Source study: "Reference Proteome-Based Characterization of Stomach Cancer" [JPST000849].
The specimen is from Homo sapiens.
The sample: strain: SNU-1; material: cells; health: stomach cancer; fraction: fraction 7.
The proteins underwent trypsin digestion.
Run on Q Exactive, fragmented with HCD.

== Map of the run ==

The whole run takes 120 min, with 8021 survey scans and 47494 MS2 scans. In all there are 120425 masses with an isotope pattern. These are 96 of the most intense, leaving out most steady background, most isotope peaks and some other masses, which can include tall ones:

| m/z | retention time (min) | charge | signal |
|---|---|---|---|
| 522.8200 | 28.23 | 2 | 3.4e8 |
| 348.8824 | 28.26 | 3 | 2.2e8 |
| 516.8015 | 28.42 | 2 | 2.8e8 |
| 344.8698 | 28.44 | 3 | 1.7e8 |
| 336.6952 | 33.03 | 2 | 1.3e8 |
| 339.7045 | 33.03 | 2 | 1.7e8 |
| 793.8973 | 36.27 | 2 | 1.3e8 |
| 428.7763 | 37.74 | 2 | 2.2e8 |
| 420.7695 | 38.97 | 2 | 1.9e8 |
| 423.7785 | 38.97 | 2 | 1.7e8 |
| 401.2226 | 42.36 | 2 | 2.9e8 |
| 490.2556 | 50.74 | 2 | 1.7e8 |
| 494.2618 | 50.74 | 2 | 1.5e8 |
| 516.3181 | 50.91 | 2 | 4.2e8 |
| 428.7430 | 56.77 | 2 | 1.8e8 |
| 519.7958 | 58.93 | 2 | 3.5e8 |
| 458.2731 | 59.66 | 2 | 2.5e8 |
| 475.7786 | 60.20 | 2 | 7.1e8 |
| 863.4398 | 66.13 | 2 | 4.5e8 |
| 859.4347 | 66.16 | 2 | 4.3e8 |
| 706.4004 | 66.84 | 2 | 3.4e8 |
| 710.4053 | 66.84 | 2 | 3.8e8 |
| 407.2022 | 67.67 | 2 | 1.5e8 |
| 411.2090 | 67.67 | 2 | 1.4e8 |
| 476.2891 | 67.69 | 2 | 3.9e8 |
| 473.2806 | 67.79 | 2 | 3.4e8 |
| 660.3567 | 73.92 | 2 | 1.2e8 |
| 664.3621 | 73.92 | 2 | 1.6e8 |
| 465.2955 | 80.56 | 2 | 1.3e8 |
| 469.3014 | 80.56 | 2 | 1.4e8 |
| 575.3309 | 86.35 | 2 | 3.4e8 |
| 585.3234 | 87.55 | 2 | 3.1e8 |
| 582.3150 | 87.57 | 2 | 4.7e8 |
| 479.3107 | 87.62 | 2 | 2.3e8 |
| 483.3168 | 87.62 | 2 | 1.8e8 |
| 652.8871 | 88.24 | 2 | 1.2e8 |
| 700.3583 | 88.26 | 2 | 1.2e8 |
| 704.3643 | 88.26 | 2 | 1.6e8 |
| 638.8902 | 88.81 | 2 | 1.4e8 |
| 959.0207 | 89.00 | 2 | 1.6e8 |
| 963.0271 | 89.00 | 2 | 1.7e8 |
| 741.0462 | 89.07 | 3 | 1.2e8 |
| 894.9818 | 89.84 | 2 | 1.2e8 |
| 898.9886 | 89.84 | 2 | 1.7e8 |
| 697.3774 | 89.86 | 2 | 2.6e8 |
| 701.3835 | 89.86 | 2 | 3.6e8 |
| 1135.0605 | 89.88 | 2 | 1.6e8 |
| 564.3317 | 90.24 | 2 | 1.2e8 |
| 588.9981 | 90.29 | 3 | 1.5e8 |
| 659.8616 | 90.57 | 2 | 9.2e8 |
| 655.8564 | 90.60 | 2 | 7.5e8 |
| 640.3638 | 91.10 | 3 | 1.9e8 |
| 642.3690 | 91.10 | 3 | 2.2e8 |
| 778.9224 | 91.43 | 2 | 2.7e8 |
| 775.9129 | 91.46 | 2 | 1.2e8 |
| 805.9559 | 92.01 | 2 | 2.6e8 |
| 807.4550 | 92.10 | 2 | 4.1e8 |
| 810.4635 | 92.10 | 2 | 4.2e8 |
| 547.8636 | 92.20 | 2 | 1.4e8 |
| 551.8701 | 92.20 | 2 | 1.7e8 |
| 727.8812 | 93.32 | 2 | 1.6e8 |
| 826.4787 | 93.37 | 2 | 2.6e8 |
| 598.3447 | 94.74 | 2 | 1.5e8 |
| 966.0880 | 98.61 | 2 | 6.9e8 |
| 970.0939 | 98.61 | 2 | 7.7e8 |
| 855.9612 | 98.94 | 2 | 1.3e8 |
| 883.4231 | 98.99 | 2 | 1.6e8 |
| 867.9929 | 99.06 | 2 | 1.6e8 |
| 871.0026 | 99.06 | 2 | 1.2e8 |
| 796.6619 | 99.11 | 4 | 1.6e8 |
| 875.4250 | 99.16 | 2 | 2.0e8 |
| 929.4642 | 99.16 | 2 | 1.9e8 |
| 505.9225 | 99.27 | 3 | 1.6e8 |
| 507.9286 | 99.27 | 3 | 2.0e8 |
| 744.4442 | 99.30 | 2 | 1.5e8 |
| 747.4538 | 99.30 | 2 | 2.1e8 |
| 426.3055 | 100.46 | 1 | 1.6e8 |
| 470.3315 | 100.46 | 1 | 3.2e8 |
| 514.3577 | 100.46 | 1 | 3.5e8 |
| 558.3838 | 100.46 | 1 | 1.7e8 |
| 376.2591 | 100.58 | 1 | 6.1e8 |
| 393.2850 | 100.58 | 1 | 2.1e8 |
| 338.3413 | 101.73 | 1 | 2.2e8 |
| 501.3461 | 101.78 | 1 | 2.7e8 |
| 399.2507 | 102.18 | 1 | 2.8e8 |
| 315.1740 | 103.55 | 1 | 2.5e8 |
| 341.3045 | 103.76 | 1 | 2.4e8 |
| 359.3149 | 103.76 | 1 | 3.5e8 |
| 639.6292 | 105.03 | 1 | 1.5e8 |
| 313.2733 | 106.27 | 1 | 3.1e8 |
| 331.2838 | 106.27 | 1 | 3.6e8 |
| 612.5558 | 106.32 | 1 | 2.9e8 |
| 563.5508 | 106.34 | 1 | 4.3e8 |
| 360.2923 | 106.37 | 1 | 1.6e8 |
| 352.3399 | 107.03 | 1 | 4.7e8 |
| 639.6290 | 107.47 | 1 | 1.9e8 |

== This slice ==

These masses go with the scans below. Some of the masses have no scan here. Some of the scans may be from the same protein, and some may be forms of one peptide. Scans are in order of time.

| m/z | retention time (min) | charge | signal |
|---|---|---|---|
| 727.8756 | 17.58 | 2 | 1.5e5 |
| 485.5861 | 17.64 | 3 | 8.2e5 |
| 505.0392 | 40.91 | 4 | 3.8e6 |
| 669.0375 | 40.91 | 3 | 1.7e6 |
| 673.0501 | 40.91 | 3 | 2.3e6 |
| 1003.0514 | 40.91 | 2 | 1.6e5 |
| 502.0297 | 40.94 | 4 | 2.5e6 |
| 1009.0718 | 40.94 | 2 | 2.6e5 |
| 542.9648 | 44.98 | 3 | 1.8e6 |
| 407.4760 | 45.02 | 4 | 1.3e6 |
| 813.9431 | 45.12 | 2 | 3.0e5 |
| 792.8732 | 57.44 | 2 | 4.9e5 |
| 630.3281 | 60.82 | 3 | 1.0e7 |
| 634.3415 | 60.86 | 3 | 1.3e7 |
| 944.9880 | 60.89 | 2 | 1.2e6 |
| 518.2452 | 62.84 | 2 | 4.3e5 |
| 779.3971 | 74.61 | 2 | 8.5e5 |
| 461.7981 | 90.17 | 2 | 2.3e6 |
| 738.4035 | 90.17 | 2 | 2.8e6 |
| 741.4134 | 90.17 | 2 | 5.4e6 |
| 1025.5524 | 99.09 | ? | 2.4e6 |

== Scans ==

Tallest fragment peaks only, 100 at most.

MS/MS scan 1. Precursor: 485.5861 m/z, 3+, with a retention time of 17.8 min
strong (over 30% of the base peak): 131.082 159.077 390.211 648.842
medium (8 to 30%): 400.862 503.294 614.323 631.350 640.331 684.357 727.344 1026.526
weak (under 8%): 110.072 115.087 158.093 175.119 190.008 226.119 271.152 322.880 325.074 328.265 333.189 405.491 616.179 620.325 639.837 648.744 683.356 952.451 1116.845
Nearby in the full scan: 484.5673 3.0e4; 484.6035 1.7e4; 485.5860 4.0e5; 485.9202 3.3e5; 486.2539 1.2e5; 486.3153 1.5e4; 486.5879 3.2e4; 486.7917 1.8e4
Peak labels: 175.119 y1, 333.189 y3, 390.211 y4, 503.294 y5, 631.350 y6, 1026.526 y11, 620.325 y13++, 648.842 y14++, 684.357 y15++, 159.077 b2, 727.344 b9, 952.451 b11, 158.093 y1-NH3, 614.323 y6-NH3, 639.837 y14-H2O++, 640.331 y14-NH3++, 131.082 a2, 226.119 PQ internal, 271.152 GGR internal
What it could be: {"SAGGRPGSGPQLGTGR": "secure, 99%"}

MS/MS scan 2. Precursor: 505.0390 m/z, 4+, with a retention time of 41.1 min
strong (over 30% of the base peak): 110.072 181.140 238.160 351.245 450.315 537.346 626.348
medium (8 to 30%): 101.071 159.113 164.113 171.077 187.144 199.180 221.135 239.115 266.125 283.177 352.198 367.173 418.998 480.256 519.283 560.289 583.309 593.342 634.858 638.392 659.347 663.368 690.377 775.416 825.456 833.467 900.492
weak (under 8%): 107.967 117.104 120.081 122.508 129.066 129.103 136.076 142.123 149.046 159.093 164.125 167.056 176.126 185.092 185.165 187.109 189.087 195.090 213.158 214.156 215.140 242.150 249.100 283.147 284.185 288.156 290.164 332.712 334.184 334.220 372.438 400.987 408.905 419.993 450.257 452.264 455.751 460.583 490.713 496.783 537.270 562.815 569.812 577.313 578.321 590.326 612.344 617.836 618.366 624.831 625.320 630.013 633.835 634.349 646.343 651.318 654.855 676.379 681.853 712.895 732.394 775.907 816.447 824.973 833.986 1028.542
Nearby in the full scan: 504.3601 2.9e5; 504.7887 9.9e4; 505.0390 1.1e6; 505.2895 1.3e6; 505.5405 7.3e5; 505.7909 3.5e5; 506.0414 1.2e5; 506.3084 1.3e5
Peak labels: 181.140 y1, 238.160 y2, 351.245 y3, 176.126 y3++, 450.315 y4, 537.346 y5, 638.392 y6, 663.368 y12++, 712.895 y13++, 833.467 y15++, 215.140 b2, 352.198 b3, 480.256 b4, 593.342 b5, 626.348 b11++, 690.377 b12++, 460.583 b12+++, 164.113 y1-NH3, 221.135 y2-NH3, 334.220 y3-NH3, 654.855 y12-NH3++, 824.973 y15-NH3++, 334.184 b3-H2O, 617.836 b11-NH3++, 681.853 b12-NH3++, 732.394 b13-NH3++, 775.416 b14-H2O++, 775.907 b14-NH3++, 187.144 a2, 452.264 a4, 159.113 SV-CO internal, 171.077 TS-H2O internal, 185.165 IV-CO internal, 187.109 SV internal, 189.087 TS internal, 213.158 IV internal, 214.156 QI-CO internal, 239.115 TH internal, 242.150 QI internal, 266.125 HQ internal, 288.156 TSV internal, 367.173 THQ internal, 101.071 imm Q, 110.072 imm H
What it could be: {"ITHQIVDR[Label:13C(6)]PGQQTSVIGR[Label:13C(6)]": "secure, 99%"}

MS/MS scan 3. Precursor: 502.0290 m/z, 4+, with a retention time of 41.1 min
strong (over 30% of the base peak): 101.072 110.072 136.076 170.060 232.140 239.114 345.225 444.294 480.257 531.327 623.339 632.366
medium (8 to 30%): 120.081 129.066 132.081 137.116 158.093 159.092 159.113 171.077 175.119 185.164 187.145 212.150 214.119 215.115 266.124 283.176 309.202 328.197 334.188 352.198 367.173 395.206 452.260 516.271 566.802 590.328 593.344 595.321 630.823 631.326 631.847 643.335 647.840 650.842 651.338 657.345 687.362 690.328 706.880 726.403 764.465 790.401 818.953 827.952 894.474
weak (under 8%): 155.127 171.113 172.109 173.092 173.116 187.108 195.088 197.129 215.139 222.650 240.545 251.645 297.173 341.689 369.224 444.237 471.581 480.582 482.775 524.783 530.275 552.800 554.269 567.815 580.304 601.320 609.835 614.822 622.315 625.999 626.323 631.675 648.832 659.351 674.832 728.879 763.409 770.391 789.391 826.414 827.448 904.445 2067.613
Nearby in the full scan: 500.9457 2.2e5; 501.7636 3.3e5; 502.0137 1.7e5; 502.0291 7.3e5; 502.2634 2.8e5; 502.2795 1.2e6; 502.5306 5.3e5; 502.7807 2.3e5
Against scan 2, this peptide measures about 12.04 Da lighter. Shared peaks include scan 2's b2, b3, b4 and b5. Shifted by that mass, divided by the ion's charge: that scan's y12++ to 657.345, y13++ to 706.880, y15++ to 827.448.
Peak labels: 175.119 y1, 232.140 y2, 345.225 y3, 173.116 y3++, 444.294 y4, 222.650 y4++, 531.327 y5, 632.366 y6, 657.345 y12++, 706.880 y13++, 827.448 y15++, 215.139 b2, 352.198 b3, 480.257 b4, 593.344 b5, 297.173 b5++, 623.339 b11++, 687.362 b12++, 158.093 y1-NH3, 215.115 y2-NH3, 328.197 y3-NH3, 648.832 y12-NH3++, 197.129 b2-H2O, 334.188 b3-H2O, 790.401 b7-NH3, 614.822 b11-NH3++, 728.879 b13-H2O++, 187.145 a2, 452.260 a4, 159.113 SV-CO internal, 171.113 IG internal, 187.108 SV internal, 239.114 TH internal, 266.124 HQ internal, 367.173 THQ internal, 101.072 imm Q, 110.072 imm H, 827.952 y15++ isotope
What it could be: {"ITHQIVDRPGQQTSVIGR": "secure, 99%"}

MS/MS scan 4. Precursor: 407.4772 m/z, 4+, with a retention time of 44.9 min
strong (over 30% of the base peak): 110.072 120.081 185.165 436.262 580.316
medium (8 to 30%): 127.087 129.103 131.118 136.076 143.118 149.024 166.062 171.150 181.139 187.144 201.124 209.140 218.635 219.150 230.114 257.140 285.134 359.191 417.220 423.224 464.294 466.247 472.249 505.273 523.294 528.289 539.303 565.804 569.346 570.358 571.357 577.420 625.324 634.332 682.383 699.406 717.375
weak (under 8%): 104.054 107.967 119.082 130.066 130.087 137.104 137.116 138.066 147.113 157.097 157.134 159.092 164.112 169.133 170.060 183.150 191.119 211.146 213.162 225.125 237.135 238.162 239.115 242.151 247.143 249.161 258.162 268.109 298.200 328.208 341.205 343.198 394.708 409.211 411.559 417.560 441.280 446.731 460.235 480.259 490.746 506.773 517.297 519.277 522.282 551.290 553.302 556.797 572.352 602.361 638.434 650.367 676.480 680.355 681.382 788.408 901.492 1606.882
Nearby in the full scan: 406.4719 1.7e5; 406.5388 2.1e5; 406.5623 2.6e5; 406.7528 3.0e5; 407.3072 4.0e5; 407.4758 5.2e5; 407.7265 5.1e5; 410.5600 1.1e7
Peak labels: 181.139 y1, 238.162 y2, 436.262 y4, 218.635 y4++, 523.294 y5, 580.316 y6, 717.375 y7, 359.191 y7++, 788.408 y8, 394.708 y8++, 901.492 y9, 565.804 y11++, 634.332 y12++, 423.224 y12+++, 472.249 y13+++, 505.273 y14+++, 213.162 b2, 164.112 y1-NH3, 506.773 y10-NH3++, 556.797 y11-H2O++, 625.324 y12-H2O++, 185.165 a2, 219.150 VF-CO internal, 230.114 TQ internal, 239.115 HT internal, 242.151 QL internal, 247.143 VF internal, 257.140 FH-CO internal, 285.134 FH internal, 343.198 TQL internal, 480.259 HTQL internal, 110.072 imm H, 120.081 imm F
What it could be: {"LVFHTQLAHGSPTGR[Label:13C(6)]": "secure, 99%"}

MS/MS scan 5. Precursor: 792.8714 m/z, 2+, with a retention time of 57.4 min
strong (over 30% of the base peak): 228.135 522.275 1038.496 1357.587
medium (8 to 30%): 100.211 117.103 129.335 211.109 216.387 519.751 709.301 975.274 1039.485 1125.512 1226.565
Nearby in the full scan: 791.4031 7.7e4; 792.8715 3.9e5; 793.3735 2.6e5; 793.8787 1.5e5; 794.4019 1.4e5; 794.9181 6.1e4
Peak labels: 522.275 y4, 1038.496 y10, 519.751 y10++, 1125.512 y11, 1226.565 y12, 228.135 b2, 211.109 b2-NH3
What it could be: {"VQMTSPSSTGSPMFK": "probable, 90%"}

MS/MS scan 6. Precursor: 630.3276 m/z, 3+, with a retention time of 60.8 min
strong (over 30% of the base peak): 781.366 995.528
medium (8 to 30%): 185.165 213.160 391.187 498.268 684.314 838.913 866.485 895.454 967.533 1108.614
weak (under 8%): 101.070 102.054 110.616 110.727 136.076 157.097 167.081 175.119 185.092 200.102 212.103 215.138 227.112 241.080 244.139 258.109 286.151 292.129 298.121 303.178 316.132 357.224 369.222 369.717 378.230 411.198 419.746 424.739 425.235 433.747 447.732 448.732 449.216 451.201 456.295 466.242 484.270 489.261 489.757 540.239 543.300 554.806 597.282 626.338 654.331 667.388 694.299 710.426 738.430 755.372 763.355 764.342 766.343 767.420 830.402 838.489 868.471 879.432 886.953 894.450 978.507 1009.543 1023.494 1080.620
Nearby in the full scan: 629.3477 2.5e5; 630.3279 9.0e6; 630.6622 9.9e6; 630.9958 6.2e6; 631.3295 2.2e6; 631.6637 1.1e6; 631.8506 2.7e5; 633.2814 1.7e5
Peak labels: 175.119 y1, 303.178 y2, 466.242 y3, 597.282 y4, 684.314 y5, 781.366 y6, 391.187 y6++, 894.450 y7, 447.732 y7++, 1023.494 y8, 838.913 y14++, 895.454 y15++, 213.160 b2, 456.295 b4, 667.388 b6, 738.430 b7, 369.717 b7++, 866.485 b8, 433.747 b8++, 995.528 b9, 498.268 b9++, 1108.614 b10, 554.806 b10++, 286.151 y2-NH3, 449.216 y3-NH3, 763.355 y6-H2O, 764.342 y6-NH3, 830.402 y14-NH3++, 424.739 b8-H2O++, 425.235 b8-NH3++, 978.507 b9-NH3, 489.261 b9-H2O++, 489.757 b9-NH3++, 185.165 a2, 838.489 a8, 967.533 a9, 1080.620 a10, 157.097 PS-CO internal, 167.081 PS-H2O internal, 185.092 PS internal, 200.102 AQ internal, 212.103 PN internal, 244.139 SR internal, 258.109 QE internal, 292.129 YQ internal, 298.121 PSM-H2O internal, 316.132 PSM internal, 357.224 LSR internal, 411.198 PNAQ internal, 540.239 PNAQE internal, 101.070 imm Q, 102.054 imm E, 136.076 imm Y
What it could be: {"VLSRPNAQELPSMYQR": "secure, 99%"}

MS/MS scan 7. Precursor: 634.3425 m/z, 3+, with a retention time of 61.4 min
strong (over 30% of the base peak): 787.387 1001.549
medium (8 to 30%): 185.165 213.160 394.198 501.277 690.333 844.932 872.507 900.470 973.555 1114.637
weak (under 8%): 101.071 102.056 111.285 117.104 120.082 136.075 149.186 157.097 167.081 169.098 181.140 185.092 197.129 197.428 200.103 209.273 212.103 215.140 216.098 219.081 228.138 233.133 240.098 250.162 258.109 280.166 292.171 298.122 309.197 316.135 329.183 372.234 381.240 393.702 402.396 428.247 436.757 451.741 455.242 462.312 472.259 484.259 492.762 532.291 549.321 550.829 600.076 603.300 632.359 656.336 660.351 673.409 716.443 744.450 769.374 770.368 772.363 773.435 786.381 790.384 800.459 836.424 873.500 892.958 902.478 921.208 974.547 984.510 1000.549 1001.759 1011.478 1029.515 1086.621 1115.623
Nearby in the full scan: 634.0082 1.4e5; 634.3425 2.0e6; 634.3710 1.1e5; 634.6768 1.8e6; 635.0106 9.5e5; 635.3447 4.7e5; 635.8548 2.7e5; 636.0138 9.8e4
Peak labels: 181.140 y1, 309.197 y2, 472.259 y3, 603.300 y4, 690.333 y5, 787.387 y6, 394.198 y6++, 900.470 y7, 1029.515 y8, 844.932 y14++, 213.160 b2, 462.312 b4, 673.409 b6, 744.450 b7, 872.507 b8, 436.757 b8++, 1001.549 b9, 501.277 b9++, 1114.637 b10, 292.171 y2-NH3, 455.242 y3-NH3, 769.374 y6-H2O, 770.368 y6-NH3, 836.424 y14-NH3++, 892.958 y15-NH3++, 428.247 b8-NH3++, 984.510 b9-NH3, 492.762 b9-NH3++, 185.165 a2, 973.555 a9, 157.097 PS-CO internal, 167.081 PS-H2O internal, 185.092 PS internal, 200.103 AQ internal, 212.103 PN internal, 219.081 SM internal, 240.098 QE-H2O internal, 250.162 SR[Label:13C(6)] internal, 258.109 QE internal, 298.122 PSM-H2O internal, 316.135 PSM internal, 101.071 imm Q, 102.056 imm E, 136.075 imm Y
What it could be: {"VLSR[Label:13C(6)]PNAQELPSMYQR[Label:13C(6)]": "secure, 99%"}

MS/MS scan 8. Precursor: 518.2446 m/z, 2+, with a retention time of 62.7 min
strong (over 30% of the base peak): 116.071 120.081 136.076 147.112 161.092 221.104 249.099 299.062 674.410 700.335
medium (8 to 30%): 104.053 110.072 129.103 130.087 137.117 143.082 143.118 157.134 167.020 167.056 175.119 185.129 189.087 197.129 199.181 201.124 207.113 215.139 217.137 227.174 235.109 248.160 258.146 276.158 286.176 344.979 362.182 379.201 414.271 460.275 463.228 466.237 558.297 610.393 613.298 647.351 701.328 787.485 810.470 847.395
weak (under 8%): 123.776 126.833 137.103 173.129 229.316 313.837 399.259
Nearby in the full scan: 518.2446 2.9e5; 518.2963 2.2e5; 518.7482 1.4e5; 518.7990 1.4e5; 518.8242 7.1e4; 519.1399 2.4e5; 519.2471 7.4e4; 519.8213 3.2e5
Peak labels: 147.112 y1, 248.160 y2, 379.201 y3, 466.237 y4, 613.298 y5, 700.335 y6, 847.395 y7, 189.087 b2, 129.103 y1-H2O, 130.087 y1-NH3, 161.092 a2, 104.053 imm M, 120.081 imm F
What it could be: {"STFSFSMTK": "secure, 99%"}

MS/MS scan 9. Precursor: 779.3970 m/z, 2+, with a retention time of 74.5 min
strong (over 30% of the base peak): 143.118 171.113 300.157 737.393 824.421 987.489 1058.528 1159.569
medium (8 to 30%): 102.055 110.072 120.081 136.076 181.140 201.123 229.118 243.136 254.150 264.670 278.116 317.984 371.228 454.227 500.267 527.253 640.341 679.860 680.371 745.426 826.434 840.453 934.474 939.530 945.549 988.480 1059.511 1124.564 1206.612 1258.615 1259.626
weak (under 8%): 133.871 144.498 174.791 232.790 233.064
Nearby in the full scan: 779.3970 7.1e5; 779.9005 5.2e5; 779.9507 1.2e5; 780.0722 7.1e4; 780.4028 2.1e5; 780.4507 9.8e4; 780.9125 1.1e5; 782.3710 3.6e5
Peak labels: 181.140 y1, 527.253 y5, 640.341 y6, 737.393 y7, 824.421 y8, 987.489 y9, 1058.528 y10, 1159.569 y11, 171.113 b2, 300.157 b3, 500.267 b5, 143.118 a2, 201.123 VT internal, 229.118 EV internal, 243.136 LE internal, 102.055 imm E, 136.076 imm Y
What it could be: {"GLEVTAYSPLGSSDR[Label:13C(6)]": "secure, 99%"}

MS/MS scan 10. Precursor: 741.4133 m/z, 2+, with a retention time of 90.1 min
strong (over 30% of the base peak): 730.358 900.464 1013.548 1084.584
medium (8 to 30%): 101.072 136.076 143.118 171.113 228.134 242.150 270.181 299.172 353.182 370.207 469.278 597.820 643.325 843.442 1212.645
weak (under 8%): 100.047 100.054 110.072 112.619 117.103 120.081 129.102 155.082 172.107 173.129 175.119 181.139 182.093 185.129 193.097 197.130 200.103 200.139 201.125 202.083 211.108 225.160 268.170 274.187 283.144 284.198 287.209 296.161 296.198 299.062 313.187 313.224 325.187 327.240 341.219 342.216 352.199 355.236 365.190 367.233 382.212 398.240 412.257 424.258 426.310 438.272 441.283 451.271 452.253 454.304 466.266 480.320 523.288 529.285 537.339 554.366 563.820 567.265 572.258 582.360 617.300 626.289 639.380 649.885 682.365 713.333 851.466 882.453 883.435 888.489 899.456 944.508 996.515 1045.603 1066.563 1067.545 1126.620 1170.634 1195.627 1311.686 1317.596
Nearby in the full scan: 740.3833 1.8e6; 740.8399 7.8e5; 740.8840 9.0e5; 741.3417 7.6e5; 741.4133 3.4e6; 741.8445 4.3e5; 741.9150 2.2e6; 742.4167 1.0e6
Peak labels: 181.139 y1, 268.170 y2, 382.212 y3, 529.285 y4, 643.325 y5, 730.358 y6, 843.442 y7, 900.464 y8, 1013.548 y9, 1084.584 y10, 1212.645 y11, 171.113 b2, 270.181 b3, 398.240 b4, 469.278 b5, 582.360 b6, 639.380 b7, 365.190 y3-NH3, 713.333 y6-NH3, 882.453 y8-H2O, 883.435 y8-NH3, 996.515 y9-NH3, 597.820 y11-H2O++, 451.271 b5-H2O, 452.253 b5-NH3, 143.118 a2, 441.283 a5, 554.366 a6, 172.107 QA-CO internal, 173.129 LS-CO internal, 185.129 AL internal, 200.103 QA internal, 200.139 VQ-CO internal, 201.125 LS internal, 202.083 SN internal, 228.134 VQ internal, 242.150 ALG internal, 284.198 LGL internal, 299.172 VQA internal, 313.187 QAL internal, 341.219 LVQ internal, 355.236 ALGL internal, 370.207 QALG internal, 412.257 LVQA internal, 101.072 imm Q, 120.081 imm F
What it could be: {"GLVQALGLSNFNSR[Label:13C(6)]": "secure, 99%"}

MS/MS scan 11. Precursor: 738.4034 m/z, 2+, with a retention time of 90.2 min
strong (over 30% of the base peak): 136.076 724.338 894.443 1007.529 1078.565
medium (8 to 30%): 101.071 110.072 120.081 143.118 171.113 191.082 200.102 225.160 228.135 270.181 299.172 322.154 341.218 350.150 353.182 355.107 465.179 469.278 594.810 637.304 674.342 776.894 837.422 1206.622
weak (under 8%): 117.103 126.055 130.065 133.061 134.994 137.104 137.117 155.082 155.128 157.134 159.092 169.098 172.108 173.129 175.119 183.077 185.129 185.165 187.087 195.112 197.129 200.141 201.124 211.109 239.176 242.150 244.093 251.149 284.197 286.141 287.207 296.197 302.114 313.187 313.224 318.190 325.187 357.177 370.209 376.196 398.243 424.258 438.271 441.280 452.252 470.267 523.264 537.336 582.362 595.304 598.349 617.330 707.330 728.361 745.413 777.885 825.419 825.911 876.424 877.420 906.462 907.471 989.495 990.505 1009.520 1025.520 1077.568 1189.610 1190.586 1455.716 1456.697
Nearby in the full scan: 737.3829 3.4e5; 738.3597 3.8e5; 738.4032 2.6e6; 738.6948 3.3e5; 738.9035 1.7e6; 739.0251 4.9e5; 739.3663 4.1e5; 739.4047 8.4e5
Relative to scan 10, the neutral mass is about 6.02 Da lighter. Recurring here: that scan's b2, b3, b4, b5 and b6. Shifted by that mass: scan 10's y1 to 175.119, y3 to 376.196, y4 to 523.264, y5 to 637.304, y6 to 724.338.
Peak labels: 175.119 y1, 376.196 y3, 523.264 y4, 637.304 y5, 724.338 y6, 837.422 y7, 894.443 y8, 1007.529 y9, 1078.565 y10, 1206.622 y11, 171.113 b2, 270.181 b3, 398.243 b4, 469.278 b5, 582.362 b6, 877.420 y8-NH3, 990.505 y9-NH3, 594.810 y11-H2O++, 595.304 y11-NH3++, 452.252 b5-NH3, 143.118 a2, 441.280 a5, 157.134 AL-CO internal, 172.108 QA-CO internal, 173.129 LS-CO internal, 185.129 AL internal, 200.102 QA internal, 200.141 VQ-CO internal, 201.124 LS internal, 228.135 VQ internal, 242.150 ALG internal, 284.197 LGL internal, 299.172 VQA internal, 313.187 QAL internal, 341.218 LVQ internal, 370.209 QALG internal, 101.071 imm Q, 120.081 imm F
What it could be: {"GLVQALGLSNFNSR": "secure, 99%"}

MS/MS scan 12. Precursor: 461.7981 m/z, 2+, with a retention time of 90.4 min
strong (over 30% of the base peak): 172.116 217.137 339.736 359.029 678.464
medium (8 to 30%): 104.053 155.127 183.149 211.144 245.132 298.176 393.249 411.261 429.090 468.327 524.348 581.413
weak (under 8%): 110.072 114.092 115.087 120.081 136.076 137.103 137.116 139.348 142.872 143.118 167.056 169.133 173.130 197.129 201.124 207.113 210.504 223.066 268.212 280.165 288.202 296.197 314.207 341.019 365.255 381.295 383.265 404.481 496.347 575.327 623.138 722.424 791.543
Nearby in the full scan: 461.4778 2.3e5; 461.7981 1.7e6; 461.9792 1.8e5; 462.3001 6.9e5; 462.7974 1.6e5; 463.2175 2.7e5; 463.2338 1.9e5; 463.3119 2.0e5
Peak labels: 155.127 y1, 268.212 y2, 381.295 y3, 468.327 y4, 581.413 y5, 678.464 y6, 339.736 y6++, 791.543 y7, 245.132 b2, 137.116 y1-H2O, 217.137 a2, 173.130 LS-CO internal, 183.149 LP-CO internal, 201.124 LS internal, 211.144 LP internal, 280.165 PLS-H2O internal, 296.197 LSL-H2O internal, 298.176 PLS internal, 314.207 LSL internal, 411.261 LPLS internal, 524.348 PLSLL internal, 104.053 imm M
What it could be: {"MLPLSLLK[Label:13C(6)15N(2)]": "secure, 99%"}

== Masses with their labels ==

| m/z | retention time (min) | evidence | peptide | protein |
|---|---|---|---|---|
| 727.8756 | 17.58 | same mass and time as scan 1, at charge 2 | SAGGRPGSGPQLGTGR | GIPC1 |
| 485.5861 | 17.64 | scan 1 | SAGGRPGSGPQLGTGR | GIPC1 |
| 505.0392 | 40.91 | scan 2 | ITHQIVDR[Label:13C(6)]PGQQTSVIGR[Label:13C(6)] | PES1 |
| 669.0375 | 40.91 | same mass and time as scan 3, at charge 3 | ITHQIVDRPGQQTSVIGR | PES1 |
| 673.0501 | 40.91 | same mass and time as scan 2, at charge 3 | ITHQIVDR[Label:13C(6)]PGQQTSVIGR[Label:13C(6)] | PES1 |
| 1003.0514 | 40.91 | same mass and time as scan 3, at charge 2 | ITHQIVDRPGQQTSVIGR | PES1 |
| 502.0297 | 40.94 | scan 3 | ITHQIVDRPGQQTSVIGR | PES1 |
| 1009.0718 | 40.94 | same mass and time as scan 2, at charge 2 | ITHQIVDR[Label:13C(6)]PGQQTSVIGR[Label:13C(6)] | PES1 |
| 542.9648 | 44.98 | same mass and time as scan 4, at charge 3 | LVFHTQLAHGSPTGR[Label:13C(6)] | GIPC1 |
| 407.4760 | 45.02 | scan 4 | LVFHTQLAHGSPTGR[Label:13C(6)] | GIPC1 |
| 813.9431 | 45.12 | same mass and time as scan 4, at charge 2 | LVFHTQLAHGSPTGR[Label:13C(6)] | GIPC1 |
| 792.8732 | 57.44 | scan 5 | VQMTSPSSTGSPMFK | NUP153 |
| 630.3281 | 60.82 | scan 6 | VLSRPNAQELPSMYQR | PHB2 |
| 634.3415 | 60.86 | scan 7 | VLSR[Label:13C(6)]PNAQELPSMYQR[Label:13C(6)] | PHB2 |
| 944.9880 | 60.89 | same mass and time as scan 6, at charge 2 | VLSRPNAQELPSMYQR | PHB2 |
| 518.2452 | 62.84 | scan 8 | STFSFSMTK | NUP153 |
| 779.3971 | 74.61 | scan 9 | GLEVTAYSPLGSSDR[Label:13C(6)] | AKR1A1 |
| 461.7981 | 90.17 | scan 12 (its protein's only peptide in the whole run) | MLPLSLLK[Label:13C(6)15N(2)] | LSM4 (rests on one peptide) |
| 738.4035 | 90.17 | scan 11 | GLVQALGLSNFNSR | AKR1A1 |
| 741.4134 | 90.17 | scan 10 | GLVQALGLSNFNSR[Label:13C(6)] | AKR1A1 |
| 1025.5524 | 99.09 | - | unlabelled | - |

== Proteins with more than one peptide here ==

- Scans 1 and 4: 2 peptides of PDZ domain-containing protein GIPC1 (GIPC1, O14908). These scans cover residues 58-72 and 225-240 of its 333 residues.
- Scans 5 and 8: 2 peptides of Nuclear pore complex protein Nup153 (NUP153, P49790). These scans cover residues 512-526 and 1149-1157 of its 1475 residues.
- Scans 9, 10 and 11: 2 peptides of Aldo-keto reductase family 1 member A1 (AKR1A1, P14550). These scans cover residues 154-167 and 204-218 of its 325 residues.